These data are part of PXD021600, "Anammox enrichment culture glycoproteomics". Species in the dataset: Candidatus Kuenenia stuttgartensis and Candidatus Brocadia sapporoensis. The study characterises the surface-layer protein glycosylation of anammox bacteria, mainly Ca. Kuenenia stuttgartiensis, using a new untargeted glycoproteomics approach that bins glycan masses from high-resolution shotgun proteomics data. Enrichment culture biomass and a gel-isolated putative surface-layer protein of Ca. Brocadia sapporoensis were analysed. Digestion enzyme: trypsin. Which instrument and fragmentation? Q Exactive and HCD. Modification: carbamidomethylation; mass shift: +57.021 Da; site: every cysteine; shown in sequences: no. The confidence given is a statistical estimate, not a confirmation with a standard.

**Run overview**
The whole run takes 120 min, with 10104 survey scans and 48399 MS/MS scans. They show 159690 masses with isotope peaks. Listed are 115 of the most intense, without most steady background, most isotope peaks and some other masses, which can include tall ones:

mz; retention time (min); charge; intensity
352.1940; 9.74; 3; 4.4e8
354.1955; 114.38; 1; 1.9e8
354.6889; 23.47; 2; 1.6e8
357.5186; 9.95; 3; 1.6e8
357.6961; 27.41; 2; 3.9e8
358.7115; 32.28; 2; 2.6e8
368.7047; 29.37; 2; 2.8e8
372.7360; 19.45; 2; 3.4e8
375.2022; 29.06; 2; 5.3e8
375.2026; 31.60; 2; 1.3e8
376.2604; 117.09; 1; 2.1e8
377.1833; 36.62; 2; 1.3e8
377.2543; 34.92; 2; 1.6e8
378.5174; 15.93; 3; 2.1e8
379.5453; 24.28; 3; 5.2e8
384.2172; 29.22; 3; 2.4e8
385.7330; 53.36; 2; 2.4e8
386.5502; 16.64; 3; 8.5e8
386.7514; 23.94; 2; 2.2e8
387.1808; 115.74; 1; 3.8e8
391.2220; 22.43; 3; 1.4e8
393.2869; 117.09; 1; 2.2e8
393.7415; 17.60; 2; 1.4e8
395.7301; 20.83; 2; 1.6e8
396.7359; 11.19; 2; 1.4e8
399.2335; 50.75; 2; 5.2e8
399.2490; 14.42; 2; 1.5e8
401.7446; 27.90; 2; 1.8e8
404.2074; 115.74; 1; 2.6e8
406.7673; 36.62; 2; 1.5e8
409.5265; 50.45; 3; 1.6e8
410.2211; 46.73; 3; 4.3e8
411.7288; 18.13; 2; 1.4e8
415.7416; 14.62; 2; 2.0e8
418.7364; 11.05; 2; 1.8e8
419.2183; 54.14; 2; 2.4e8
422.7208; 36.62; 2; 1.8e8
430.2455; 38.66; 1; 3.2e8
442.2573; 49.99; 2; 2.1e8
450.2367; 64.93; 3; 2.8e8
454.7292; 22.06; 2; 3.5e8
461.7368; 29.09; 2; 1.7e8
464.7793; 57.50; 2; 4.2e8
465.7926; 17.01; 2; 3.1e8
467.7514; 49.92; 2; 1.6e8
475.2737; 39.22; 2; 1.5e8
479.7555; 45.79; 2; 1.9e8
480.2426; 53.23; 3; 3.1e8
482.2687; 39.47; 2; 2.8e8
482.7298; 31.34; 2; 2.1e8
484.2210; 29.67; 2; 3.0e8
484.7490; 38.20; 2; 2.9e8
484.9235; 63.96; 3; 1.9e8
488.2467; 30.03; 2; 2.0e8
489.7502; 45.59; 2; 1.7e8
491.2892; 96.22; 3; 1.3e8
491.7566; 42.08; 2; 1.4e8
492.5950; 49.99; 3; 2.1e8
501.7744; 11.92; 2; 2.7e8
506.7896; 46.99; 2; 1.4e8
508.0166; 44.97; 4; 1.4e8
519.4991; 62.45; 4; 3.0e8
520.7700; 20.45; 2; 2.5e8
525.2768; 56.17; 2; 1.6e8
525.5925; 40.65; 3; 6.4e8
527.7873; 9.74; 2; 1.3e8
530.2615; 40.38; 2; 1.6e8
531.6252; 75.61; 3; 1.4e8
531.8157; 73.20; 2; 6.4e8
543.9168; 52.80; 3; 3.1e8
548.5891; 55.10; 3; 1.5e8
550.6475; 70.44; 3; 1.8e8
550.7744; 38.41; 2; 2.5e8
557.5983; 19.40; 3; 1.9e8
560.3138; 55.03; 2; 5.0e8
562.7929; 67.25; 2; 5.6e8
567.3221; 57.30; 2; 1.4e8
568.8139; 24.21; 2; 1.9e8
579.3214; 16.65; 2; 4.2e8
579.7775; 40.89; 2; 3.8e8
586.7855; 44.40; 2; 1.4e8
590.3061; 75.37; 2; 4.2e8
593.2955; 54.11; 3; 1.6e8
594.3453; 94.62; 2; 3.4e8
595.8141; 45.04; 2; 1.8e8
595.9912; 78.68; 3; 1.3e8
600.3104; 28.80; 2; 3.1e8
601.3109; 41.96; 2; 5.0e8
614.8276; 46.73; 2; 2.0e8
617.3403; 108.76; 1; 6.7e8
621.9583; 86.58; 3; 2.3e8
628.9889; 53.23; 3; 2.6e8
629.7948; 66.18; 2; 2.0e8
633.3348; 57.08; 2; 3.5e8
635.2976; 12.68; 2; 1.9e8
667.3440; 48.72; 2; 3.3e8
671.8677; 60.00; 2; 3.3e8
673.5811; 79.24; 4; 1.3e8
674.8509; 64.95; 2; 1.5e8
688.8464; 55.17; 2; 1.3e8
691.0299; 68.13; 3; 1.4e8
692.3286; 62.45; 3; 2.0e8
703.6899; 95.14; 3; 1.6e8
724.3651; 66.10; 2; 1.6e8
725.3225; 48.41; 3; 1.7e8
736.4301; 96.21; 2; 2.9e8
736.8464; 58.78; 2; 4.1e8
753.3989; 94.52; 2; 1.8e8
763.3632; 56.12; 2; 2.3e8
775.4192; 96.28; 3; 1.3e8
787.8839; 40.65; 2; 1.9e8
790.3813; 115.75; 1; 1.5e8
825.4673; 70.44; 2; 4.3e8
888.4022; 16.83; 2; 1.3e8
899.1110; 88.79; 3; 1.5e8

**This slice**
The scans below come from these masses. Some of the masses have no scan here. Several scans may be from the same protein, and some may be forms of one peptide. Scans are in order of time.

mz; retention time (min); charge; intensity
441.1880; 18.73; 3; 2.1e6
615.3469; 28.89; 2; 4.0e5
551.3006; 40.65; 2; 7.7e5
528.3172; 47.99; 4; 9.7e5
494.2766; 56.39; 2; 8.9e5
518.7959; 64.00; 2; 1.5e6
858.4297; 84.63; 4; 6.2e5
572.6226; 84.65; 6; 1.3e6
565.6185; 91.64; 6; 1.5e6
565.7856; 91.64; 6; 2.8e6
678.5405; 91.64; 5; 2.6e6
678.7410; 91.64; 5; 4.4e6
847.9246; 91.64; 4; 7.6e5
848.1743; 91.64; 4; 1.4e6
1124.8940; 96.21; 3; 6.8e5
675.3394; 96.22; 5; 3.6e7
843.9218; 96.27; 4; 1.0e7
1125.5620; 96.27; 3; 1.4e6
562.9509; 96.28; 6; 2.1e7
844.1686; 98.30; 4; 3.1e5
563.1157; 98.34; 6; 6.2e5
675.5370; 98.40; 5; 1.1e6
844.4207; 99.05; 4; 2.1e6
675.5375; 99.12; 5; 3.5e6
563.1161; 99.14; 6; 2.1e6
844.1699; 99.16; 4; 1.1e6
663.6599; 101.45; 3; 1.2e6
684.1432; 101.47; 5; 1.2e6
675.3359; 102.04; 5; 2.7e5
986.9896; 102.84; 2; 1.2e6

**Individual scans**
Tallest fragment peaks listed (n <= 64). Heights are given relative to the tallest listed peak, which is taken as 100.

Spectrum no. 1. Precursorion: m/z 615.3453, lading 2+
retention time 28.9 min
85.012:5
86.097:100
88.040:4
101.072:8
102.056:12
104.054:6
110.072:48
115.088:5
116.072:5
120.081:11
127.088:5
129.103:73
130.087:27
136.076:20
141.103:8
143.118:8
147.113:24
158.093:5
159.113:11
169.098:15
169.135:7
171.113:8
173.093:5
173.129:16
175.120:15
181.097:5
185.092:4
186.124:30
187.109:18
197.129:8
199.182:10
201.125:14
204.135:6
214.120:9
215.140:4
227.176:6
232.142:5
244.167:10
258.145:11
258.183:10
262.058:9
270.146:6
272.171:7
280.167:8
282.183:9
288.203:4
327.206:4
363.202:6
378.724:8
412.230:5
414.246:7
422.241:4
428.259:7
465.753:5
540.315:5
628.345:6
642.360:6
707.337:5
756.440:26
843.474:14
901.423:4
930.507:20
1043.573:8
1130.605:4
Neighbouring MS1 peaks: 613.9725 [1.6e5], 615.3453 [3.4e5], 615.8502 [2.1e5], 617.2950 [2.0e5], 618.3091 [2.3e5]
Candidates, best first:
1. VSLSSPENIRK (high, 90%)
Source protein: 2-oxoglutarate oxidoreductase, beta subunit (KsCSTR_00910, Q1PV50, Kuenenia stuttgartiensis)
Ions assigned: 86.097 -> imm L/I; 102.056 -> imm E; 129.103 -> y1-H2O; 130.087 -> y1-NH3; 147.113 -> y1; 159.113 -> a2; 169.098 -> b2-H2O; 187.109 -> b2; 282.183 -> b3-H2O; 378.724 -> y6²⁺; 422.241 -> y7²⁺; 465.753 -> y8²⁺; 642.360 -> y5-NH3; 756.440 -> y6; 843.474 -> y7; 930.507 -> y8

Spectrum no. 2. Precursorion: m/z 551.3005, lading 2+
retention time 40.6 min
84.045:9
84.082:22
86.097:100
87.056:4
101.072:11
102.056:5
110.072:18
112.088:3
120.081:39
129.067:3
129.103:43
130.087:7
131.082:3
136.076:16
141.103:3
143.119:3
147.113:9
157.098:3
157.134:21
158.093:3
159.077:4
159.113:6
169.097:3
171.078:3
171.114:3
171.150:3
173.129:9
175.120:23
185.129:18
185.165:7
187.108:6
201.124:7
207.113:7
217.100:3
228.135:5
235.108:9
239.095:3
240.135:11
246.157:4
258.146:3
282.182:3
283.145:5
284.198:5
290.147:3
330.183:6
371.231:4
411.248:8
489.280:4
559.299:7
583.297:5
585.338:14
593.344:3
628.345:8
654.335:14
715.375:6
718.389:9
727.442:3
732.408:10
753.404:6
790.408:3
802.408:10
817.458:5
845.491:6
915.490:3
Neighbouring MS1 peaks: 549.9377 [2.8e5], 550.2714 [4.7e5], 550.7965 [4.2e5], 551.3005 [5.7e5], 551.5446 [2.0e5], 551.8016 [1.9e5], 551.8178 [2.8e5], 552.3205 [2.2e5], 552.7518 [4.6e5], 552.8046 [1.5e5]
Compared with scan 1, this peptide measures about 128.09 Da lighter. Shared peaks include scan 1's b2. Moved by the same mass: scan 1's y6 to 628.345 (y5 here), y7 to 715.375 (y6 here), y8 to 802.408 (y7 here).
Candidates, best first:
1. VSLSSPENIR (high, 90%)
Source protein: 2-oxoglutarate oxidoreductase, beta subunit (KsCSTR_00910, Q1PV50, Kuenenia stuttgartiensis)
Ions assigned: 84.045 -> imm E-H2O; 86.097 -> imm L/I; 87.056 -> imm N; 102.056 -> imm E; 112.088 -> imm R-NH3; 158.093 -> y1-NH3; 159.113 -> a2; 169.097 -> b2-H2O; 175.120 -> y1; 187.108 -> b2; 282.182 -> b3-H2O; 628.345 -> y5; 715.375 -> y6; 802.408 -> y7; 915.490 -> y8
Another precursor seems to contribute: FSLVAGDVHR, 2+, precursor 550.80. Ions: 235.108 -> b2; 411.248 -> y3; 583.297 -> y5; 654.335 -> y6; 753.404 -> y7

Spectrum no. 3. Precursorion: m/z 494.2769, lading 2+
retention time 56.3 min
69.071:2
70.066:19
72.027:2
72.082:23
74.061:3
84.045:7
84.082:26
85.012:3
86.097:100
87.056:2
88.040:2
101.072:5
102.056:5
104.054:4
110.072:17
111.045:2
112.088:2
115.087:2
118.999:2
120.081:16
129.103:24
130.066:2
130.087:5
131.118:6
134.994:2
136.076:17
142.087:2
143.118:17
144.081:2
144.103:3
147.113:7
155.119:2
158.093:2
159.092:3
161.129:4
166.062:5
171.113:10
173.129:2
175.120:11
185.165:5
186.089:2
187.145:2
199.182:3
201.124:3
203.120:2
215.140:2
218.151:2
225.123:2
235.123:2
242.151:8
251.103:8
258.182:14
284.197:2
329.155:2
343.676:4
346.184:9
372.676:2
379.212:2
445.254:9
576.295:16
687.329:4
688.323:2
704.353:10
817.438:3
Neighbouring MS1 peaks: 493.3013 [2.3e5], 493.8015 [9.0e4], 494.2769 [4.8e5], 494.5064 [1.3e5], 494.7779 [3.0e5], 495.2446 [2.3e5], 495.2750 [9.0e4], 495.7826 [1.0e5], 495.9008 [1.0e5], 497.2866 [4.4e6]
Candidates, best first:
1. GLLQMVGNR (very high, 99%)
Source protein: Small ribosomal subunit protein uS15 (rpsO, Q1PVN3, Kuenenia stuttgartiensis)
Ions assigned: 72.082 -> imm V; 84.045 -> imm Q-NH3; 86.097 -> imm L/I; 87.056 -> imm N; 101.072 -> imm Q; 104.054 -> imm M; 112.088 -> imm R-NH3; 143.118 -> a2; 158.093 -> y1-NH3; 171.113 -> b2; 175.120 -> y1; 242.151 -> int LQ; 284.197 -> b3; 329.155 -> y3-NH3; 346.184 -> y3; 445.254 -> y4; 576.295 -> y5; 687.329 -> y6-NH3; 704.353 -> y6; 817.438 -> y7

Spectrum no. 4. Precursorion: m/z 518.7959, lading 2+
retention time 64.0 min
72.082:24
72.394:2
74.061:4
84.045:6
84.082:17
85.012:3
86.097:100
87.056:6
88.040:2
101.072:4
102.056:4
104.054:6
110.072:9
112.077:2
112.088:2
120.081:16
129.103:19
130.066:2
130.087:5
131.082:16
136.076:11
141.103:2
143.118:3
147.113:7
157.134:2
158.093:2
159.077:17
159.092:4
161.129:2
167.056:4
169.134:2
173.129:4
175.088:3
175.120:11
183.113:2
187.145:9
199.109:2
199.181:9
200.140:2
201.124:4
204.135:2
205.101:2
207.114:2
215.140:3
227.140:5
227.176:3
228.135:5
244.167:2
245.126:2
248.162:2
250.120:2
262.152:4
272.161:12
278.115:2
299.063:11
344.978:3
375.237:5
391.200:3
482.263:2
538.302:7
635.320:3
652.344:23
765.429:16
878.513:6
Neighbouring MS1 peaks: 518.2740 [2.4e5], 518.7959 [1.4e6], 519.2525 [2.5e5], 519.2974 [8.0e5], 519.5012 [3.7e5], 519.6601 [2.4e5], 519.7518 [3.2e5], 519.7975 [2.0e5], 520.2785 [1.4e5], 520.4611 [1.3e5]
Candidates, best first:
1. SALLNYLSR (very high, 99%)
Source protein: Small ribosomal subunit protein uS15 (rpsO, Q1PVN3, Kuenenia stuttgartiensis)
Ions assigned: 86.097 -> imm L/I; 87.056 -> imm N; 112.088 -> imm R-NH3; 131.082 -> a2; 136.076 -> imm Y; 158.093 -> y1-NH3; 159.077 -> b2; 173.129 -> int LS-CO; 175.120 -> y1; 183.113 -> int LS-H2O; 199.181 -> int LL-CO; 200.140 -> int LN-CO; 201.124 -> int LS; 227.176 -> int LL; 228.135 -> int LN; 244.167 -> a3; 245.126 -> y2-NH3; 250.120 -> int NY-CO; 262.152 -> y2; 272.161 -> b3; 278.115 -> int NY; 375.237 -> y3; 391.200 -> int LNY; 482.263 -> b5-NH3; 538.302 -> y4; 635.320 -> y5-NH3; 652.344 -> y5; 765.429 -> y6; 878.513 -> y7

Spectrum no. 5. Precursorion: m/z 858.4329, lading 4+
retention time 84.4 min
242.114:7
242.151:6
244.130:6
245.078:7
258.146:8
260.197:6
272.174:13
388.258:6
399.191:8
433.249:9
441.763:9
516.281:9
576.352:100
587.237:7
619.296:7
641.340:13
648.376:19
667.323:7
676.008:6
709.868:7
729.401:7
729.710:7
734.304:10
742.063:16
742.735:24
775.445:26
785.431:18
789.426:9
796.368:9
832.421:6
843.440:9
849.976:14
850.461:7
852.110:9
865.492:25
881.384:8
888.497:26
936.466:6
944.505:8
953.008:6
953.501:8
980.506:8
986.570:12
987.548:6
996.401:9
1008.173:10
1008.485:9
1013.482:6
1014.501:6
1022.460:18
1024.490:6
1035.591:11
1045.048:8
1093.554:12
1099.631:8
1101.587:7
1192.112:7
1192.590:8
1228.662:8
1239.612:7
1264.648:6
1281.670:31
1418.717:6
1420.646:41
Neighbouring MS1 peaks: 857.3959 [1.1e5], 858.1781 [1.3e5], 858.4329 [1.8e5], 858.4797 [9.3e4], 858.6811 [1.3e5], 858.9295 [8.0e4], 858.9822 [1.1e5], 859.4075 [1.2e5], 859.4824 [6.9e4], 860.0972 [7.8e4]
Candidates, best first:
1. (ac)-AM(ox)STDEFFDKLEAEVLKHPAVNDHPYLQK (high, 85%)
2. AM(ox)STDEFFDK(ac)LEAEVLKHPAVNDHPYLQK (very low, 5%)
Localization is not certain.
Source protein: Putative PQQ biosynthesis protein C (pqqC, Q1PYI1, Kuenenia stuttgartiensis)
Ions assigned for the first candidate: 258.146 -> y2-NH3; 388.258 -> y3; 516.281 -> y13³⁺; 641.340 -> y11²⁺; 648.376 -> y5; 709.868 -> y12²⁺; 785.431 -> y6; 944.505 -> y16²⁺; 1014.501 -> y8; 1264.648 -> y11-NH3; 1281.670 -> y11; 1418.717 -> y12

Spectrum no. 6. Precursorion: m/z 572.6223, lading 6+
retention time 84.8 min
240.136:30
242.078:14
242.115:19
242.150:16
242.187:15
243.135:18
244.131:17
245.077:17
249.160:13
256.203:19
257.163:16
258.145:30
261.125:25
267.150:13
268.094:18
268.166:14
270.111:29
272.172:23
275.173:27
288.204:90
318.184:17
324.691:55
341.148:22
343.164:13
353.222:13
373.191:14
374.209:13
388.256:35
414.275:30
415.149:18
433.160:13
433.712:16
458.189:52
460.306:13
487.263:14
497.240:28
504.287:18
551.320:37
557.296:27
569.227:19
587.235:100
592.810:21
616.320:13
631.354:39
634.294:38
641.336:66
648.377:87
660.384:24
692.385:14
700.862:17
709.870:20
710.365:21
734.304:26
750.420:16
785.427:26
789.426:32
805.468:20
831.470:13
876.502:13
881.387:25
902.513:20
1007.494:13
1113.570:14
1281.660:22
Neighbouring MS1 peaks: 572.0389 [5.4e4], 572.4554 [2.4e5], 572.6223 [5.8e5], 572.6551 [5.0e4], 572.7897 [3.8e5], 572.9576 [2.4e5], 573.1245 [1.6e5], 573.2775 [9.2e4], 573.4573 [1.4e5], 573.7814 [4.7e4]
The same neutral mass as scan 5, at another charge and at about the same time. Recurring here: scan 5's y3, y5, y6, y11, y11²⁺ and y12²⁺.
Candidates, best first:
1. (ac)-AM(ox)STDEFFDKLEAEVLKHPAVNDHPYLQK (high, 85%)
2. something unlisted (very low, 15%)
Source protein: Putative PQQ biosynthesis protein C (pqqC, Q1PYI1, Kuenenia stuttgartiensis)
Ions assigned: 257.163 -> y2-H2O; 258.145 -> y2-NH3; 268.166 -> int PAV; 275.173 -> y2; 324.691 -> y5²⁺; 374.209 -> int PYL; 388.256 -> y3; 433.160 -> int STDE; 497.240 -> int PAVND; 504.287 -> int FDKL; 551.320 -> y4; 557.296 -> y9²⁺; 592.810 -> y10²⁺; 631.354 -> y5-NH3; 634.294 -> int PAVNDH; 641.336 -> y11²⁺; 648.377 -> y5; 700.862 -> y12-H2O²⁺; 709.870 -> y12²⁺; 785.427 -> y6; 1113.570 -> y9; 1281.660 -> y11

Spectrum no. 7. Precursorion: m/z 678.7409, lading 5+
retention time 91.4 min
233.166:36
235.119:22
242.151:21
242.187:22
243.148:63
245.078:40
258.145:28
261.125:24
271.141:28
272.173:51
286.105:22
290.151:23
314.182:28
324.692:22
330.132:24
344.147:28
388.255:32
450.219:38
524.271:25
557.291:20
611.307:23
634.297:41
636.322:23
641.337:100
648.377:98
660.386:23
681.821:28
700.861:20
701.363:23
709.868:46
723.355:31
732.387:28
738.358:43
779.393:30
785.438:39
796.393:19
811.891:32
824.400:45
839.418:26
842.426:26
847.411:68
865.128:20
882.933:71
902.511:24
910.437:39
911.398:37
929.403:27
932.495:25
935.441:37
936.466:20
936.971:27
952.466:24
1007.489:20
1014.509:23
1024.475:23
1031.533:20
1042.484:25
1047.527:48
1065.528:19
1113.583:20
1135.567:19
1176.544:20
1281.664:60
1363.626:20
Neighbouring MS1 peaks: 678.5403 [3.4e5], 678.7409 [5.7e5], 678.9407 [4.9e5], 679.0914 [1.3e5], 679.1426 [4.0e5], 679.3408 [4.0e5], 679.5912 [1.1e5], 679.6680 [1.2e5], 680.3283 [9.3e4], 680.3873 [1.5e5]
Candidates, best first:
1. AM(ox)STDEFFDKLEAEVLKHPAVNDHPYLQK isolated at M+1 (high, 90%)
Source protein: Putative PQQ biosynthesis protein C (pqqC, Q1PYI1, Kuenenia stuttgartiensis)
Ions assigned: 258.145 -> y2-NH3; 324.692 -> y5²⁺; 330.132 -> int EAE; 388.255 -> y3; 557.291 -> y9²⁺; 634.297 -> int PAVNDH; 641.337 -> y11²⁺; 648.377 -> y5; 700.861 -> y12-H2O²⁺; 701.363 -> y12-H2O²⁺ M+1; 709.868 -> y12²⁺; 785.438 -> y6; 1014.509 -> y8; 1113.583 -> y9; 1281.664 -> y11

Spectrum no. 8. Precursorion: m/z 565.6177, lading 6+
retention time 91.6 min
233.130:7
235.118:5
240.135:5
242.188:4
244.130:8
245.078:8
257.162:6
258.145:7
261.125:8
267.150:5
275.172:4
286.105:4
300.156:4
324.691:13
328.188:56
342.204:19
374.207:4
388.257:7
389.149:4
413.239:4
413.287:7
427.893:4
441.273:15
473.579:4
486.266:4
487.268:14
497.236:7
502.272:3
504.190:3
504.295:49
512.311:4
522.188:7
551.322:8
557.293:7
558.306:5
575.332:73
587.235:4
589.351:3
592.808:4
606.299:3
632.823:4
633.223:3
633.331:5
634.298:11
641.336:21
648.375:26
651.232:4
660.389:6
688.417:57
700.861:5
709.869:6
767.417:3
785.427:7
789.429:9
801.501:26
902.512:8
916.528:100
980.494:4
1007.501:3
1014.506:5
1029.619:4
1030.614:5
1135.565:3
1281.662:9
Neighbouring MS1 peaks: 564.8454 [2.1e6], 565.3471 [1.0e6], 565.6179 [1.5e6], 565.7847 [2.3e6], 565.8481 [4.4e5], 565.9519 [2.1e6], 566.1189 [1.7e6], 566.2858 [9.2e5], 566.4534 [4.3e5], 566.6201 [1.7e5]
Relative to scan 6, this peptide measures about 42.03 Da lighter. The peaks in common include scan 6's y5, y5²⁺, y6, y9²⁺, y10²⁺, y11, y11²⁺ and y12²⁺.
Candidates, best first:
1. AM(ox)STDEFFDKLEAEVLKHPAVNDHPYLQK (high, 90%)
Source protein: Putative PQQ biosynthesis protein C (pqqC, Q1PYI1, Kuenenia stuttgartiensis)
Ions assigned: 257.162 -> y2-H2O; 258.145 -> y2-NH3; 275.172 -> y2; 300.156 -> int AEV; 324.691 -> y5²⁺; 342.204 -> int EVL; 374.207 -> int PYL; 388.257 -> y3; 389.149 -> b4-H2O; 413.239 -> int AEVL; 427.893 -> y11³⁺; 473.579 -> y12³⁺; 497.236 -> int PAVND; 502.272 -> int PYLQ; 522.188 -> b5; 551.322 -> y4; 557.293 -> y9²⁺; 587.235 -> b6-CH4SO; 592.808 -> y10²⁺; 632.823 -> y11-NH3²⁺; 633.223 -> b6-H2O; 634.298 -> int PAVNDH; 641.336 -> y11²⁺; 648.375 -> y5; 651.232 -> b6; 700.861 -> y12-H2O²⁺; 709.869 -> y12²⁺; 785.427 -> y6; 1014.506 -> y8; 1281.662 -> y11

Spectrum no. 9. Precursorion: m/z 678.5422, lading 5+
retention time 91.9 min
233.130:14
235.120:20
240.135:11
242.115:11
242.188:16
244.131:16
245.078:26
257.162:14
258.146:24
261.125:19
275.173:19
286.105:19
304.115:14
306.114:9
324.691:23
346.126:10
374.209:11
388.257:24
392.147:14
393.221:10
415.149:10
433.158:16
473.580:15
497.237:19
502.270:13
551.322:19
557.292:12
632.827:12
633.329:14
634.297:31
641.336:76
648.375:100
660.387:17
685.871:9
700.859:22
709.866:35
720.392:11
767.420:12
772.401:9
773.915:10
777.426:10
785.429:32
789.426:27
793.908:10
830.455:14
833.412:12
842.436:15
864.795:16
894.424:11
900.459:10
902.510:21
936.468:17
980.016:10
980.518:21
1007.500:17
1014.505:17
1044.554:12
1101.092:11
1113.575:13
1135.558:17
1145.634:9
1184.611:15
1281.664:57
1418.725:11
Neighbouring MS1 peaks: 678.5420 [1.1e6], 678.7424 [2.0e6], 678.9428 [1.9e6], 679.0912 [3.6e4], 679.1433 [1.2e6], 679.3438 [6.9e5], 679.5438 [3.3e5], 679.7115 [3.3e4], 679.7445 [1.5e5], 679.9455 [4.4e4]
The same neutral mass as scan 8, in a different charge state and at about the same time. Recurring here: scan 8's y5²⁺, y6, y8, y9²⁺, y11, y11²⁺, y12²⁺ and y12³⁺.
Candidates, best first:
1. AM(ox)STDEFFDKLEAEVLKHPAVNDHPYLQK (very high, 99%)
Source protein: Putative PQQ biosynthesis protein C (pqqC, Q1PYI1, Kuenenia stuttgartiensis)
Ions assigned: 233.130 -> int PY-CO; 235.120 -> int HP; 242.115 -> b3-CH4SO; 242.188 -> int KL; 244.131 -> int DK; 245.078 -> int DE; 257.162 -> y2-H2O; 258.146 -> y2-NH3; 261.125 -> int PY; 275.173 -> y2; 286.105 -> int STD-H2O; 304.115 -> int STD; 306.114 -> b3; 324.691 -> y5²⁺; 346.126 -> int TDE; 374.209 -> int PYL; 388.257 -> y3; 392.147 -> int DEF; 393.221 -> y6²⁺; 433.158 -> int STDE; 473.580 -> y12³⁺; 497.237 -> int PAVND; 502.270 -> int PYLQ; 551.322 -> y4; 557.292 -> y9²⁺; 632.827 -> y11-NH3²⁺; 633.329 -> y11-NH3²⁺ M+1; 634.297 -> int PAVNDH; 641.336 -> y11²⁺; 648.375 -> y5; 700.859 -> y12-H2O²⁺; 709.866 -> y12²⁺; 773.915 -> y13²⁺; 785.429 -> y6; 830.455 -> y14²⁺; 900.459 -> y7; 1014.505 -> y8; 1044.554 -> y18²⁺; 1101.092 -> y19²⁺; 1113.575 -> y9; 1184.611 -> y10; 1281.664 -> y11; 1418.725 -> y12

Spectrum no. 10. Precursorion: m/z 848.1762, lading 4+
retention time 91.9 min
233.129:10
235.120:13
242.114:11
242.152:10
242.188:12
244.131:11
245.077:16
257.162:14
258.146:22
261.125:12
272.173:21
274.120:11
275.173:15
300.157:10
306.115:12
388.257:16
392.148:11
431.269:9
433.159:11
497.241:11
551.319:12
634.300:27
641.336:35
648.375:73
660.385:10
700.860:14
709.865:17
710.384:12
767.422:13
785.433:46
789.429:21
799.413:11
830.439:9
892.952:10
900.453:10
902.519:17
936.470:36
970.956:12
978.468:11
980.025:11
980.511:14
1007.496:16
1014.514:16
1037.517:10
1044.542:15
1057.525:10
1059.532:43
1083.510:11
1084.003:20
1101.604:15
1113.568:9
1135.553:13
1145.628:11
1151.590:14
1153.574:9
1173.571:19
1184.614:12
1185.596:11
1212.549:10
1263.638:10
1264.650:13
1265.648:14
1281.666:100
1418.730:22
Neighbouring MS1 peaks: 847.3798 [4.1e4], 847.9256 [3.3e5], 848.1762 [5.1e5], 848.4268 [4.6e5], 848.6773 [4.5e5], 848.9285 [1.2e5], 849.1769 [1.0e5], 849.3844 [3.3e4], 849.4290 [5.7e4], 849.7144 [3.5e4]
Candidates, best first:
1. AM(ox)STDEFFDKLEAEVLKHPAVNDHPYLQK isolated at M+1 (very high, 99%)
Source protein: Putative PQQ biosynthesis protein C (pqqC, Q1PYI1, Kuenenia stuttgartiensis)
Ions assigned: 233.129 -> int PY-CO; 235.120 -> int HP; 242.114 -> b3-CH4SO; 242.152 -> int LQ; 242.188 -> int KL; 244.131 -> int DK; 245.077 -> int DE; 257.162 -> y2-H2O; 258.146 -> y2-NH3; 261.125 -> int PY; 275.173 -> y2; 300.157 -> int AEV; 306.115 -> b3; 388.257 -> y3; 392.148 -> int DEF; 433.159 -> int STDE; 497.241 -> int PAVND; 551.319 -> y4; 634.300 -> int PAVNDH; 641.336 -> y11²⁺; 648.375 -> y5; 700.860 -> y12-H2O²⁺; 709.865 -> y12²⁺; 785.433 -> y6; 830.439 -> y14²⁺; 900.453 -> y7; 980.025 -> y17²⁺; 1014.514 -> y8; 1044.542 -> y18²⁺; 1057.525 -> y27³⁺; 1113.568 -> y9; 1184.614 -> y10; 1263.638 -> y11-H2O; 1264.650 -> y11-NH3; 1265.648 -> y11-NH3 M+1; 1281.666 -> y11; 1418.730 -> y12

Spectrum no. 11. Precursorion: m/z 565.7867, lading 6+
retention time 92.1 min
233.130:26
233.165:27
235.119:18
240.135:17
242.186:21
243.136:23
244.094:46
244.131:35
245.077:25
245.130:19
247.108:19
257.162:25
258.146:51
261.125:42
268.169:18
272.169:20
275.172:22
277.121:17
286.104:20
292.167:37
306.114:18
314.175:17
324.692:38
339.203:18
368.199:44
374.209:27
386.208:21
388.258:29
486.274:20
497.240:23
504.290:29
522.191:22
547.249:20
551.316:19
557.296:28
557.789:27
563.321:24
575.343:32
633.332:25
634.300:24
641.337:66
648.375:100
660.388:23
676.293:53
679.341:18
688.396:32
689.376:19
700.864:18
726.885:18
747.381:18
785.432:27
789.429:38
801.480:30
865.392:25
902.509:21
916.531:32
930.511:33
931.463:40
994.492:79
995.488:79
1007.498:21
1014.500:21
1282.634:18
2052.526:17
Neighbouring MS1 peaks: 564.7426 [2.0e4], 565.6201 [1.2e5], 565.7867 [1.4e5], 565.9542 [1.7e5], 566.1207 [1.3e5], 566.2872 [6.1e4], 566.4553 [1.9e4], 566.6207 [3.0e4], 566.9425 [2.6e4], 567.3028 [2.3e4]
Candidates, best first:
1. AM(ox)STDEFFDKLEAEVLKHPAVNDHPYLQK isolated at M+1 (high, 90%)
Source protein: Putative PQQ biosynthesis protein C (pqqC, Q1PYI1, Kuenenia stuttgartiensis)
Ions assigned: 257.162 -> y2-H2O; 258.146 -> y2-NH3; 268.169 -> int PAV; 275.172 -> y2; 306.114 -> b3; 314.175 -> int LEA; 324.692 -> y5²⁺; 374.209 -> int PYL; 388.258 -> y3; 497.240 -> int PAVND; 522.191 -> b5; 551.316 -> y4; 557.296 -> y9²⁺; 634.300 -> int PAVNDH; 641.337 -> y11²⁺; 648.375 -> y5; 700.864 -> y12-H2O²⁺; 785.432 -> y6; 865.392 -> b15²⁺; 1014.500 -> y8

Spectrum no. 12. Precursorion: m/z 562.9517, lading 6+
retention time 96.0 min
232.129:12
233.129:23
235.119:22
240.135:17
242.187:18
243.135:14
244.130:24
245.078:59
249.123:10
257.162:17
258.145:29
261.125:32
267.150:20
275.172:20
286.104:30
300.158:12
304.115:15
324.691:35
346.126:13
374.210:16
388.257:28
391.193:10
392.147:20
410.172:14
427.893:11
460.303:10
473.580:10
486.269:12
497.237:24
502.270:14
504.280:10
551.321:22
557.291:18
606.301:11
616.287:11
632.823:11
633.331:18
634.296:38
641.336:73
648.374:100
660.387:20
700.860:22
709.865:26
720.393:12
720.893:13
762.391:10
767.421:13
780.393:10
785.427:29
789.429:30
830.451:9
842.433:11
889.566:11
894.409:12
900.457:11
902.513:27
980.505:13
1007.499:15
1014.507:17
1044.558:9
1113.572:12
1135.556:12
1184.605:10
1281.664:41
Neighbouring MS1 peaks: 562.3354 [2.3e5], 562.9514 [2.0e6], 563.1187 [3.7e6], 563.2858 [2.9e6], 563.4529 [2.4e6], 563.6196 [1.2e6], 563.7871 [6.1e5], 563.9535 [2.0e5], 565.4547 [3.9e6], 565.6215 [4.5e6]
Against scan 8, this peptide measures about 16.00 Da lighter. Shared peaks include that scan's y6, y8, y9²⁺, y11, y11²⁺, y11³⁺, y12²⁺ and y12³⁺.
Candidates, best first:
1. AMSTDEFFDKLEAEVLKHPAVNDHPYLQK (high, 90%)
Source protein: Putative PQQ biosynthesis protein C (pqqC, Q1PYI1, Kuenenia stuttgartiensis)
Ions assigned: 233.129 -> int PY-CO; 235.119 -> int HP; 242.187 -> int KL; 243.135 -> int LE; 244.130 -> int DK; 245.078 -> int DE; 257.162 -> y2-H2O; 258.145 -> y2-NH3; 261.125 -> int PY; 275.172 -> y2; 286.104 -> int STD-H2O; 300.158 -> int AEV; 304.115 -> int STD; 324.691 -> y5²⁺; 346.126 -> int TDE; 374.210 -> int PYL; 388.257 -> y3; 392.147 -> int DEF; 410.172 -> int FFD; 427.893 -> y11³⁺; 473.580 -> y12³⁺; 497.237 -> int PAVND; 502.270 -> int PYLQ; 504.280 -> int FDKL; 551.321 -> y4; 557.291 -> y9²⁺; 632.823 -> y11-NH3²⁺; 634.296 -> b11-H2O²⁺; 641.336 -> y11²⁺; 648.374 -> y5; 700.860 -> y12-H2O²⁺; 709.865 -> y12²⁺; 785.427 -> y6; 830.451 -> y14²⁺; 900.457 -> y7; 1014.507 -> y8; 1044.558 -> y18²⁺; 1113.572 -> y9; 1184.605 -> y10; 1281.664 -> y11

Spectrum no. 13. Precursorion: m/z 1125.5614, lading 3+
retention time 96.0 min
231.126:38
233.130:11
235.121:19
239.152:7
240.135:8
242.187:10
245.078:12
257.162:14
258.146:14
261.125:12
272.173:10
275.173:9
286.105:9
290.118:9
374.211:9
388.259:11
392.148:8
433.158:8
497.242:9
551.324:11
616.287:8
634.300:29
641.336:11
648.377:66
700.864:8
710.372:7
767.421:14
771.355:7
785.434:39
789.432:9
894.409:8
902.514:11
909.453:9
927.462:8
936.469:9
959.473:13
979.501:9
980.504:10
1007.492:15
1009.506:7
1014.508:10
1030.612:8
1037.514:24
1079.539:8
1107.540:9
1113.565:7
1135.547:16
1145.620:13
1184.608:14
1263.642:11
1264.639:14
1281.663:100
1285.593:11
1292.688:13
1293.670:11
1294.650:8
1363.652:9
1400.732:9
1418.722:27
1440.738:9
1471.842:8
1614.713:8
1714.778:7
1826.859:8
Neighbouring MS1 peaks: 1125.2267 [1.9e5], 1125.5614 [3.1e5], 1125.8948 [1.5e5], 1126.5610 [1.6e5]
Candidates, best first:
1. AMSTDEFFDKLEAEVLKHPAVNDHPYLQK isolated at M+2 (very high, 99%)
Source protein: Putative PQQ biosynthesis protein C (pqqC, Q1PYI1, Kuenenia stuttgartiensis)
Ions assigned: 233.130 -> int PY-CO; 235.121 -> int HP; 242.187 -> int KL; 245.078 -> int DE; 257.162 -> y2-H2O; 258.146 -> y2-NH3; 261.125 -> int PY; 275.173 -> y2; 290.118 -> b3; 374.211 -> int PYL; 388.259 -> y3; 392.148 -> int DEF; 433.158 -> int STDE; 497.242 -> int PAVND; 551.324 -> y4; 634.300 -> int PAVNDH; 641.336 -> y11²⁺; 648.377 -> y5; 700.864 -> y12-H2O²⁺; 785.434 -> y6; 1014.508 -> y8; 1037.514 -> b18-H2O²⁺; 1113.565 -> y9; 1184.608 -> y10; 1263.642 -> y11-H2O; 1264.639 -> y11-NH3; 1281.663 -> y11; 1285.593 -> b11; 1400.732 -> y12-H2O; 1418.722 -> y12; 1614.713 -> b14; 1826.859 -> b16

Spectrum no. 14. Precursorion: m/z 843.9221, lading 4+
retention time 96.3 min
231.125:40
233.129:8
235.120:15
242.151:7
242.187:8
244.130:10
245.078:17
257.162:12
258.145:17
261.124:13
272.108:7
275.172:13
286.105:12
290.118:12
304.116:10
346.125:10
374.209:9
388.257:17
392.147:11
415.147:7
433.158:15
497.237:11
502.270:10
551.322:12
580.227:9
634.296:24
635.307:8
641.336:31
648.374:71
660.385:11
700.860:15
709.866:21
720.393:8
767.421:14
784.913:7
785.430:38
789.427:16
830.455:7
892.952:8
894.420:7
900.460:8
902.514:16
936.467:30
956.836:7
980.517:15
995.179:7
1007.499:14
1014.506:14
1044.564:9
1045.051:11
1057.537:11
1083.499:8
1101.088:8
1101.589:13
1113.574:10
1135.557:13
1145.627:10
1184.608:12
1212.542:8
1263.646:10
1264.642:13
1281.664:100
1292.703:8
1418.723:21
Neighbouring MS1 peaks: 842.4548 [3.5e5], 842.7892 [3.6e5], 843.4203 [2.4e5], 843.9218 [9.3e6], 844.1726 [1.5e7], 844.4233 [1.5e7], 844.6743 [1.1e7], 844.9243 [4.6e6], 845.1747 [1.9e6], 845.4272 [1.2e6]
Same neutral mass as scan 12, in a different charge state and at about the same time. Recurring here: scan 12's y7, y8, y9, y10, y11, y11²⁺, y12²⁺ and y14²⁺.
Candidates, best first:
1. AMSTDEFFDKLEAEVLKHPAVNDHPYLQK (very high, 99%)
Source protein: Putative PQQ biosynthesis protein C (pqqC, Q1PYI1, Kuenenia stuttgartiensis)
Ions assigned: 233.129 -> int PY-CO; 235.120 -> int HP; 242.151 -> int LQ; 242.187 -> int KL; 244.130 -> int DK; 245.078 -> int DE; 257.162 -> y2-H2O; 258.145 -> y2-NH3; 261.124 -> int PY; 272.108 -> b3-H2O; 275.172 -> y2; 286.105 -> int STD-H2O; 290.118 -> b3; 304.116 -> int STD; 346.125 -> int TDE; 374.209 -> int PYL; 388.257 -> y3; 392.147 -> int DEF; 433.158 -> int STDE; 497.237 -> int PAVND; 502.270 -> int PYLQ; 551.322 -> y4; 634.296 -> b11-H2O²⁺; 641.336 -> y11²⁺; 648.374 -> y5; 700.860 -> y12-H2O²⁺; 709.866 -> y12²⁺; 785.430 -> y6; 830.455 -> y14²⁺; 900.460 -> y7; 1014.506 -> y8; 1057.537 -> y27³⁺; 1101.088 -> y19²⁺; 1101.589 -> y19²⁺ M+1; 1113.574 -> y9; 1184.608 -> y10; 1263.646 -> y11-H2O; 1264.642 -> y11-NH3; 1281.664 -> y11; 1418.723 -> y12

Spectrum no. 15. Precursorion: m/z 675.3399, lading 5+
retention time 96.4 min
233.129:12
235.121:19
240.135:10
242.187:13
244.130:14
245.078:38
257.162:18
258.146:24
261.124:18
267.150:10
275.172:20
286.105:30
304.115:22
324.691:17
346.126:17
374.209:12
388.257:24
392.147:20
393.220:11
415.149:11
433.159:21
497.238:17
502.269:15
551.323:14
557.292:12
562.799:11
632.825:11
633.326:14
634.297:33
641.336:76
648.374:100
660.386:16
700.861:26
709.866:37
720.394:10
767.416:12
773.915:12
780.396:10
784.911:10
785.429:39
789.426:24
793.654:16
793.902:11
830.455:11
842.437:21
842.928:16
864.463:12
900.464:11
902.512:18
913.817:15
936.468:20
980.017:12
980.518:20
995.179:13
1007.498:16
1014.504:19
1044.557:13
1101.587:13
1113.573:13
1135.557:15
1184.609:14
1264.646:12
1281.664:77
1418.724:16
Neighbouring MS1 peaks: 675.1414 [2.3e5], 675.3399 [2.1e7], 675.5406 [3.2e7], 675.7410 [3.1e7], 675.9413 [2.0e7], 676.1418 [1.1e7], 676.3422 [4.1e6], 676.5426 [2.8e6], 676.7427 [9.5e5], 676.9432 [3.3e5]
Same neutral mass as scan 12, in a different charge state and at about the same time. Shared peaks include that scan's y9, y9²⁺, y10, y11, y11²⁺, y12²⁺, y14²⁺ and y18²⁺.
Candidates, best first:
1. AMSTDEFFDKLEAEVLKHPAVNDHPYLQK (very high, 99%)
Source protein: Putative PQQ biosynthesis protein C (pqqC, Q1PYI1, Kuenenia stuttgartiensis)
Ions assigned: 233.129 -> int PY-CO; 235.121 -> int HP; 242.187 -> int KL; 244.130 -> int DK; 245.078 -> int DE; 257.162 -> y2-H2O; 258.146 -> y2-NH3; 261.124 -> int PY; 275.172 -> y2; 286.105 -> int STD-H2O; 304.115 -> int STD; 324.691 -> y5²⁺; 346.126 -> int TDE; 374.209 -> int PYL; 388.257 -> y3; 392.147 -> int DEF; 393.220 -> y6²⁺; 433.159 -> int STDE; 497.238 -> int PAVND; 502.269 -> int PYLQ; 551.323 -> y4; 557.292 -> y9²⁺; 632.825 -> y11-NH3²⁺; 633.326 -> y11-NH3²⁺ M+1; 634.297 -> int PAVNDH; 641.336 -> y11²⁺; 648.374 -> y5; 700.861 -> y12-H2O²⁺; 709.866 -> y12²⁺; 773.915 -> y13²⁺; 785.429 -> y6; 830.455 -> y14²⁺; 864.463 -> y22³⁺; 900.464 -> y7; 1014.504 -> y8; 1044.557 -> y18²⁺; 1113.573 -> y9; 1184.609 -> y10; 1264.646 -> y11-NH3; 1281.664 -> y11; 1418.724 -> y12

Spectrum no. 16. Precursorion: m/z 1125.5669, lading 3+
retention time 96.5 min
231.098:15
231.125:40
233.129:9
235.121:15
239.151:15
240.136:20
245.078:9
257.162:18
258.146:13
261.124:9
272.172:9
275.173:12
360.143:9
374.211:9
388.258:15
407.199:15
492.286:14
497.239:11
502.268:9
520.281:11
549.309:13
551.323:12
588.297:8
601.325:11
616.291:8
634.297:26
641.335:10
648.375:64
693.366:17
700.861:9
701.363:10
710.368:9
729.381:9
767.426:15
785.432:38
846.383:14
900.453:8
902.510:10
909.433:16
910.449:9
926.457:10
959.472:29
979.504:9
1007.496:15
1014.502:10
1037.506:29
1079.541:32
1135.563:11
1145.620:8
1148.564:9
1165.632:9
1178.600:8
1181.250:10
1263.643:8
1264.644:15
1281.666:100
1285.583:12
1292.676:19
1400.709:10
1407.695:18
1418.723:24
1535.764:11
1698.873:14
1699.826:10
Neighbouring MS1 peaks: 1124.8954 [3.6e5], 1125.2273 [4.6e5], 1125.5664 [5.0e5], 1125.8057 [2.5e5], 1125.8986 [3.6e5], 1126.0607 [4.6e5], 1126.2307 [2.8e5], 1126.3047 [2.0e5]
Candidates, best first:
1. AMSTDEFFDKLEAEVLKHPAVNDHPYLQK isolated at M+2 (high, 90%)
Source protein: Putative PQQ biosynthesis protein C (pqqC, Q1PYI1, Kuenenia stuttgartiensis)
Ions assigned: 233.129 -> int PY-CO; 235.121 -> int HP; 245.078 -> int DE; 257.162 -> y2-H2O; 258.146 -> y2-NH3; 261.124 -> int PY; 275.173 -> y2; 374.211 -> int PYL; 388.258 -> y3; 497.239 -> int PAVND; 502.268 -> int PYLQ; 551.323 -> y4; 634.297 -> b11-H2O²⁺; 641.335 -> y11²⁺; 648.375 -> y5; 700.861 -> y12-H2O²⁺; 701.363 -> y12-H2O²⁺ M+1; 785.432 -> y6; 900.453 -> y7; 1014.502 -> y8; 1037.506 -> b18-H2O²⁺; 1263.643 -> y11-H2O; 1264.644 -> y11-NH3; 1281.666 -> y11; 1285.583 -> b11; 1400.709 -> y12-H2O; 1418.723 -> y12

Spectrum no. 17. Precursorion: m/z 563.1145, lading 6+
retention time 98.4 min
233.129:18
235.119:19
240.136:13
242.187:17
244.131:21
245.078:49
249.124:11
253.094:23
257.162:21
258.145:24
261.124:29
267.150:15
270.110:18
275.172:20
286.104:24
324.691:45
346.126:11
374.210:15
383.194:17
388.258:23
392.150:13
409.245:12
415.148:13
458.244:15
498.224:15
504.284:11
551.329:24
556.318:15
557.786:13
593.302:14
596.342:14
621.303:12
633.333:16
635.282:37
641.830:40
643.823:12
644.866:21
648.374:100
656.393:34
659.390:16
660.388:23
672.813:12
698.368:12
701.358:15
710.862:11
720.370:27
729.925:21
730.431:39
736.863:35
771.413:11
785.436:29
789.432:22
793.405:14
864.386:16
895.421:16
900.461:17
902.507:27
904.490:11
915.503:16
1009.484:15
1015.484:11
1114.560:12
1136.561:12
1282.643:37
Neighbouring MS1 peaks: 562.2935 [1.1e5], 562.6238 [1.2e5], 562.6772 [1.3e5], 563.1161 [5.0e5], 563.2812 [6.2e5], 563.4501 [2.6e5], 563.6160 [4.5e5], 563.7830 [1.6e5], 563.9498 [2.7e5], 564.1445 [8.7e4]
Relative to scan 12, the neutral mass is about 0.98 Da heavier. The peaks in common include that scan's y2, y3, y4, y5, y5²⁺, y6 and y7. Shifted by that mass, divided by the ion's charge: that scan's y8 to 1015.484, y9 to 1114.560, y9²⁺ to 557.786, y11 to 1282.643, y11²⁺ to 641.830.
Candidates, best first:
1. AMSTDEFFDKLEAEVLKHPAVN(deam)DHPYLQK (high, 90%)
Source protein: Putative PQQ biosynthesis protein C (pqqC, Q1PYI1, Kuenenia stuttgartiensis)
Ions assigned: 257.162 -> y2-H2O; 258.145 -> y2-NH3; 275.172 -> y2; 324.691 -> y5²⁺; 346.126 -> int TDE; 374.210 -> int PYL; 383.194 -> int PAVN(deam); 388.258 -> y3; 392.150 -> int DEF; 498.224 -> int PAVN(deam)D; 504.284 -> int FDKL; 551.329 -> y4; 557.786 -> y9²⁺; 593.302 -> y10²⁺; 635.282 -> int PAVN(deam)DH; 641.830 -> y11²⁺; 648.374 -> y5; 701.358 -> y12-H2O²⁺; 785.436 -> y6; 900.461 -> y7; 1015.484 -> y8; 1114.560 -> y9; 1282.643 -> y11

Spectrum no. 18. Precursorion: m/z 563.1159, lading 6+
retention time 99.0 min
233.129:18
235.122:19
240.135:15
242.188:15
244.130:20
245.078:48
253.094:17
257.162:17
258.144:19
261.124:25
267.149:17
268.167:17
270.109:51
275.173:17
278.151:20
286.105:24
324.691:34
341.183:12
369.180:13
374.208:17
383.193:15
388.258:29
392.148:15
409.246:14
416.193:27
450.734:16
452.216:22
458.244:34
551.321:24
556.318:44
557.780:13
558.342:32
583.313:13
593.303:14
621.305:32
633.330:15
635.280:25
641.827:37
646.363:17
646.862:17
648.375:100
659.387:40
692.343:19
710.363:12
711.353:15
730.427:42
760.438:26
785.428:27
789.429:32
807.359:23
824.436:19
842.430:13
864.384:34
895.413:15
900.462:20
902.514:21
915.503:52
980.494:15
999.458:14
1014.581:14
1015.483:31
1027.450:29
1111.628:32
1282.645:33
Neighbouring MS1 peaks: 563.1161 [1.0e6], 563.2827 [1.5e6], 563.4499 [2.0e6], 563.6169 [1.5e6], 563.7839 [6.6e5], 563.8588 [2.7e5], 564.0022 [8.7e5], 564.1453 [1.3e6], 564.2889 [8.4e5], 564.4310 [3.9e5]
Same precursor as scan 17. Recurring here: scan 17's y5²⁺, y6, y7, y8, y9²⁺, y10²⁺, y11 and y11²⁺.
Candidates, best first:
1. AMSTDEFFDKLEAEVLKHPAVN(deam)DHPYLQK (high, 90%)
Source protein: Putative PQQ biosynthesis protein C (pqqC, Q1PYI1, Kuenenia stuttgartiensis)
Ions assigned: 257.162 -> y2-H2O; 258.144 -> y2-NH3; 268.167 -> int PAV; 275.173 -> y2; 324.691 -> y5²⁺; 374.208 -> int PYL; 383.193 -> int PAVN(deam); 388.258 -> y3; 392.148 -> int DEF; 450.734 -> y7²⁺; 551.321 -> y4; 557.780 -> y9²⁺; 593.303 -> y10²⁺; 635.280 -> int PAVN(deam)DH; 641.827 -> y11²⁺; 648.375 -> y5; 710.363 -> y12²⁺; 785.428 -> y6; 900.462 -> y7; 1015.483 -> y8; 1282.645 -> y11

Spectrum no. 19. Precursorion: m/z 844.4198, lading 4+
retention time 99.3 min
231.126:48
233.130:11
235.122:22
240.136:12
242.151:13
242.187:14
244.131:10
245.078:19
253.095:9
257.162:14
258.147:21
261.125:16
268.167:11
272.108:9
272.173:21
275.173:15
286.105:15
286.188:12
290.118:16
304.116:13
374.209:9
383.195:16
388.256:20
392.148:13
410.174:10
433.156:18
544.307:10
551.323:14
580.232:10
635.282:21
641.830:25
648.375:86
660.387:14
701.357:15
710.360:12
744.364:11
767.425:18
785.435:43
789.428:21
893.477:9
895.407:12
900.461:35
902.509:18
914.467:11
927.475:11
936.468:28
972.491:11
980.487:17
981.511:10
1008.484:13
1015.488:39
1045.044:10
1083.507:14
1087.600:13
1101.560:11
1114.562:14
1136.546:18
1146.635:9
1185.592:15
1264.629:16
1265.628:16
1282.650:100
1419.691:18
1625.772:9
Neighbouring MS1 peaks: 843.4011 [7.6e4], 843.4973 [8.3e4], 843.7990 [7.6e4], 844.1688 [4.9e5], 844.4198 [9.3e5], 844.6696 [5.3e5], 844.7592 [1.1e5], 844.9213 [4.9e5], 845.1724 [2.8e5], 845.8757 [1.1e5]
Candidates, best first:
1. AMSTDEFFDKLEAEVLKHPAVN(deam)DHPYLQK isolated at M+1 (high, 90%)
Source protein: Putative PQQ biosynthesis protein C (pqqC, Q1PYI1, Kuenenia stuttgartiensis)
Ions assigned: 233.130 -> int PY-CO; 235.122 -> int HP; 242.151 -> int LQ; 242.187 -> int KL; 244.131 -> int DK; 245.078 -> int DE; 253.095 -> int DH; 257.162 -> y2-H2O; 258.147 -> y2-NH3; 261.125 -> int PY; 268.167 -> int PAV; 272.108 -> b3-H2O; 275.173 -> y2; 286.105 -> int STD-H2O; 290.118 -> b3; 304.116 -> int STD; 374.209 -> int PYL; 383.195 -> int PAVN(deam); 388.256 -> y3; 392.148 -> int DEF; 410.174 -> int FFD; 433.156 -> int STDE; 551.323 -> y4; 635.282 -> int PAVN(deam)DH; 641.830 -> y11²⁺; 648.375 -> y5; 701.357 -> y12-H2O²⁺; 710.360 -> y12²⁺; 785.435 -> y6; 900.461 -> y7; 1015.488 -> y8; 1045.044 -> y18²⁺; 1114.562 -> y9; 1185.592 -> y10; 1264.629 -> y11-H2O; 1265.628 -> y11-NH3; 1282.650 -> y11; 1419.691 -> y12

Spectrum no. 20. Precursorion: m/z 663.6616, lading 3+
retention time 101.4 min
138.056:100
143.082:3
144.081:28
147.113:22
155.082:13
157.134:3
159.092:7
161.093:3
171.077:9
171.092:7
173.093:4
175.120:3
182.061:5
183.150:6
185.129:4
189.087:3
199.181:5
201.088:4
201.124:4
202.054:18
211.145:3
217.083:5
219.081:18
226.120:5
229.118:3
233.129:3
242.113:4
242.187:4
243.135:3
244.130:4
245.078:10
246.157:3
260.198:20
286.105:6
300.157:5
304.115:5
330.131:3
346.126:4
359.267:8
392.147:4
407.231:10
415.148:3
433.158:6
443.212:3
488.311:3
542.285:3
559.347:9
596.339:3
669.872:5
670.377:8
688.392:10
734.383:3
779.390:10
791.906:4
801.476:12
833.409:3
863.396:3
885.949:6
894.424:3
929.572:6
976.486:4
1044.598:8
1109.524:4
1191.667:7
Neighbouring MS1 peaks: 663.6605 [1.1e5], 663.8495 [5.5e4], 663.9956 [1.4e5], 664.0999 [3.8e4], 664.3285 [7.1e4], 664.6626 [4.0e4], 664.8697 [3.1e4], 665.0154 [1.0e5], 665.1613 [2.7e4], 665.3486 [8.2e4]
Candidates, best first:
1. AM(ox)STDEFFDKLEAEVLK (very high, 99%)
Source protein: Putative PQQ biosynthesis protein C (pqqC, Q1PYI1, Kuenenia stuttgartiensis)
Ions assigned: 147.113 -> y1; 155.082 -> b2-CH4SO; 219.081 -> b2; 242.113 -> b3-CH4SO; 242.187 -> y2-H2O; 260.198 -> y2; 286.105 -> int STD-H2O; 300.157 -> int AEV; 304.115 -> int STD; 330.131 -> int EAE; 346.126 -> int TDE; 359.267 -> y3; 392.147 -> int DEF; 433.158 -> int STDE; 488.311 -> y4; 559.347 -> y5; 596.339 -> y10²⁺; 669.872 -> y11²⁺; 670.377 -> y6-H2O; 688.392 -> y6; 791.906 -> y13²⁺; 801.476 -> y7; 885.949 -> y15²⁺; 929.572 -> y8; 1044.598 -> y9; 1191.667 -> y10

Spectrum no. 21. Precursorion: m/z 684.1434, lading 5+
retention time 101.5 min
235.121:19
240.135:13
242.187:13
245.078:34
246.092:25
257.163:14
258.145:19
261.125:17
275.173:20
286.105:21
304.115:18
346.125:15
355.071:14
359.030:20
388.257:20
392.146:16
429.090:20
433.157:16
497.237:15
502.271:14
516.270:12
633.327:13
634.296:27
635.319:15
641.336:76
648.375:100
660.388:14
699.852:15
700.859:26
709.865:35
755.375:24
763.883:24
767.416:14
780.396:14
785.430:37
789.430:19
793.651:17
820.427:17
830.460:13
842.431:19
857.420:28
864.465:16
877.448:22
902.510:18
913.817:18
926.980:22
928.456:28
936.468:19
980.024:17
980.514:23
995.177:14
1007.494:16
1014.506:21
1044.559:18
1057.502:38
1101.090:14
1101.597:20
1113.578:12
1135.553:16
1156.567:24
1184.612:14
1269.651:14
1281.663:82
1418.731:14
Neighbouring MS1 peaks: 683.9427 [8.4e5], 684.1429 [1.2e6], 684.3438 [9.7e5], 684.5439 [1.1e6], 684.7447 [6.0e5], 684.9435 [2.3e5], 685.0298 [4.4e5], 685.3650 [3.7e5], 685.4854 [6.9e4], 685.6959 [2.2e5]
Candidates, best first: none found

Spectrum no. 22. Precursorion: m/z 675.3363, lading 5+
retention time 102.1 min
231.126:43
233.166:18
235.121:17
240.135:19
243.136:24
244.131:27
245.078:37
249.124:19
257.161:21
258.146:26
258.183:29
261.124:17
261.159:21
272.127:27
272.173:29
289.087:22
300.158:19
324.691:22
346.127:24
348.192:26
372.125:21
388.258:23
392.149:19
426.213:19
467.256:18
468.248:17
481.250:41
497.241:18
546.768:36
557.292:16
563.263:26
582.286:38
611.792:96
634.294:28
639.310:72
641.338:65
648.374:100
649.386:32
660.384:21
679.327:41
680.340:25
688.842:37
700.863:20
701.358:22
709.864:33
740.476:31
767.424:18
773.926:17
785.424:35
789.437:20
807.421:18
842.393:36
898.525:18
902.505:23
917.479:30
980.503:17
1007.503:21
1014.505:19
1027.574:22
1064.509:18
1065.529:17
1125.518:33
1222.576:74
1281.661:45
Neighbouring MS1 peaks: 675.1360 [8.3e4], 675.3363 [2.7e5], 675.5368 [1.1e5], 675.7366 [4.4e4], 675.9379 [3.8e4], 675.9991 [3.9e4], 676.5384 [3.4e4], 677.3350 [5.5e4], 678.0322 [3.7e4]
Same neutral mass as scan 14, at another charge, but 6 min later. Shared peaks include scan 14's y3, y5, y6, y8, y11, y11²⁺ and y12²⁺.
Candidates, best first:
1. AMSTDEFFDKLEAEVLKHPAVNDHPYLQK (high, 90%)
Source protein: Putative PQQ biosynthesis protein C (pqqC, Q1PYI1, Kuenenia stuttgartiensis)
Ions assigned: 257.161 -> y2-H2O; 258.146 -> y2-NH3; 300.158 -> int AEV; 324.691 -> y5²⁺; 346.127 -> int TDE; 388.258 -> y3; 392.149 -> int DEF; 497.241 -> int PAVND; 557.292 -> y9²⁺; 634.294 -> b11-H2O²⁺; 641.338 -> y11²⁺; 648.374 -> y5; 700.863 -> y12-H2O²⁺; 701.358 -> y12-NH3²⁺; 709.864 -> y12²⁺; 785.424 -> y6; 1014.505 -> y8; 1281.661 -> y11

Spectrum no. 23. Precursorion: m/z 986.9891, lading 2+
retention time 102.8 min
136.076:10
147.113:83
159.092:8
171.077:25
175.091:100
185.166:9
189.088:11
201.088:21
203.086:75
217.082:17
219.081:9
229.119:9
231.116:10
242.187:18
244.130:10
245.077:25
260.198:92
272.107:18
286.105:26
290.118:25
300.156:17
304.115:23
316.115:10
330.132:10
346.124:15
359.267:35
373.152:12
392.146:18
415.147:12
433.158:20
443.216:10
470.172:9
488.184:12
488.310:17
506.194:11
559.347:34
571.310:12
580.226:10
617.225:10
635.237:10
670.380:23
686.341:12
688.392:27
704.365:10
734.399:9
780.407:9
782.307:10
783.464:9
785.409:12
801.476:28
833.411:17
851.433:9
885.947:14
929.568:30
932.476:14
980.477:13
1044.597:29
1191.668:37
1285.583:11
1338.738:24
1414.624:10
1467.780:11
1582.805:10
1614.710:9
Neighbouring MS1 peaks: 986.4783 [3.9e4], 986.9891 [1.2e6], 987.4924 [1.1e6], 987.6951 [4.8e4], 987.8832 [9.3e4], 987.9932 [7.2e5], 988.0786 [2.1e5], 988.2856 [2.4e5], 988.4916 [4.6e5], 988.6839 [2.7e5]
Compared with scan 20, this peptide measures about 16.00 Da lighter. Shared peaks include that scan's y4, y5, y6, y7, y8, y9, y10 and y15²⁺. Moved by the same mass: that scan's b2 to 203.086.
Candidates, best first:
1. AMSTDEFFDKLEAEVLK (very high, 99%)
Source protein: Putative PQQ biosynthesis protein C (pqqC, Q1PYI1, Kuenenia stuttgartiensis)
Ions assigned: 147.113 -> y1; 171.077 -> int ST-H2O; 175.091 -> a2; 189.088 -> int ST; 201.088 -> int EA; 203.086 -> b2; 217.082 -> int TD; 219.081 -> int MS; 229.119 -> int EV; 242.187 -> y2-H2O; 244.130 -> int DK; 245.077 -> int DE; 260.198 -> y2; 272.107 -> b3-H2O; 286.105 -> int STD-H2O; 290.118 -> b3; 300.156 -> int AEV; 304.115 -> int STD; 330.132 -> int EAE; 346.124 -> int TDE; 359.267 -> y3; 373.152 -> b4-H2O; 392.146 -> int DEF; 433.158 -> int STDE; 443.216 -> int LEAE; 488.184 -> b5-H2O; 488.310 -> y4; 506.194 -> b5; 559.347 -> y5; 617.225 -> b6-H2O; 635.237 -> b6; 670.380 -> y6-H2O; 688.392 -> y6; 734.399 -> y12²⁺; 782.307 -> b7; 783.464 -> y7-H2O; 801.476 -> y7; 885.947 -> y15²⁺; 929.568 -> y8; 1044.597 -> y9; 1191.668 -> y10; 1285.583 -> b11; 1338.738 -> y11; 1414.624 -> b12; 1467.780 -> y12; 1582.805 -> y13; 1614.710 -> b14

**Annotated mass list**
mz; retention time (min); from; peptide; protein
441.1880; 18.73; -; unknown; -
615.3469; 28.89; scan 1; VSLSSPENIRK; 2-oxoglutarate oxidoreductase, beta subunit (Q1PV50)
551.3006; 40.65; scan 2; VSLSSPENIR; 2-oxoglutarate oxidoreductase, beta subunit (Q1PV50)
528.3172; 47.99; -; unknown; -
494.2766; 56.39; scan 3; GLLQMVGNR; rpsO
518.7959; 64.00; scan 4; SALLNYLSR; rpsO
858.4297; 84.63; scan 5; (ac)-AM(ox)STDEFFDKLEAEVLKHPAVNDHPYLQK (site uncertain); pqqC
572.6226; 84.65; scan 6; (ac)-AM(ox)STDEFFDKLEAEVLKHPAVNDHPYLQK; pqqC
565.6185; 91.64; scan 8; AM(ox)STDEFFDKLEAEVLKHPAVNDHPYLQK; pqqC
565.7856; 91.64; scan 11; AM(ox)STDEFFDKLEAEVLKHPAVNDHPYLQK isolated at M+1; pqqC
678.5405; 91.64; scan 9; AM(ox)STDEFFDKLEAEVLKHPAVNDHPYLQK; pqqC
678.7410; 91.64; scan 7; AM(ox)STDEFFDKLEAEVLKHPAVNDHPYLQK isolated at M+1; pqqC
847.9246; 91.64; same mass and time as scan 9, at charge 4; AM(ox)STDEFFDKLEAEVLKHPAVNDHPYLQK; pqqC
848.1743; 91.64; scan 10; AM(ox)STDEFFDKLEAEVLKHPAVNDHPYLQK isolated at M+1; pqqC
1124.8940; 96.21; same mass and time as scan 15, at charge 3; AMSTDEFFDKLEAEVLKHPAVNDHPYLQK; pqqC
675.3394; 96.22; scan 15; AMSTDEFFDKLEAEVLKHPAVNDHPYLQK; pqqC
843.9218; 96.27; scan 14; AMSTDEFFDKLEAEVLKHPAVNDHPYLQK; pqqC
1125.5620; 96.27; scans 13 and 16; AMSTDEFFDKLEAEVLKHPAVNDHPYLQK isolated at M+2; pqqC
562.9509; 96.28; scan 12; AMSTDEFFDKLEAEVLKHPAVNDHPYLQK; pqqC
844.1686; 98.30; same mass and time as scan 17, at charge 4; AMSTDEFFDKLEAEVLKHPAVN(deam)DHPYLQK; pqqC
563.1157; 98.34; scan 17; AMSTDEFFDKLEAEVLKHPAVN(deam)DHPYLQK; pqqC
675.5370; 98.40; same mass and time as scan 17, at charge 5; AMSTDEFFDKLEAEVLKHPAVN(deam)DHPYLQK; pqqC
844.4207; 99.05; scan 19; AMSTDEFFDKLEAEVLKHPAVN(deam)DHPYLQK isolated at M+1; pqqC
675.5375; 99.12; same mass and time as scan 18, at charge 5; AMSTDEFFDKLEAEVLKHPAVN(deam)DHPYLQK; pqqC
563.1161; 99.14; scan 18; AMSTDEFFDKLEAEVLKHPAVN(deam)DHPYLQK; pqqC
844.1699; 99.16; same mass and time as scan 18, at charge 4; AMSTDEFFDKLEAEVLKHPAVN(deam)DHPYLQK; pqqC
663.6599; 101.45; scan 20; AM(ox)STDEFFDKLEAEVLK; pqqC
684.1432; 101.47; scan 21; unknown; -
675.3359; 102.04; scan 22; AMSTDEFFDKLEAEVLKHPAVNDHPYLQK; pqqC
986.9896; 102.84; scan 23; AMSTDEFFDKLEAEVLK; pqqC

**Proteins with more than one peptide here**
- Scans 1 and 2: 2 peptides of 2-oxoglutarate oxidoreductase, beta subunit (KsCSTR_00910, Q1PV50, Kuenenia stuttgartiensis). These scans cover residues 176-186 of its 245 residues.
- Scans 3 and 4: 2 peptides of Small ribosomal subunit protein uS15 (rpsO, Q1PVN3, Kuenenia stuttgartiensis). These scans cover residues 64-81 of its 98 residues.
- Scans 5, 6, 7, 8, 9, 10, 11, 12, 13, 14, 15, 16, 17, 18, 19, 20, 22 and 23: 2 peptides of Putative PQQ biosynthesis protein C (pqqC, Q1PYI1, Kuenenia stuttgartiensis). These scans cover residues 2-30 of its 236 residues.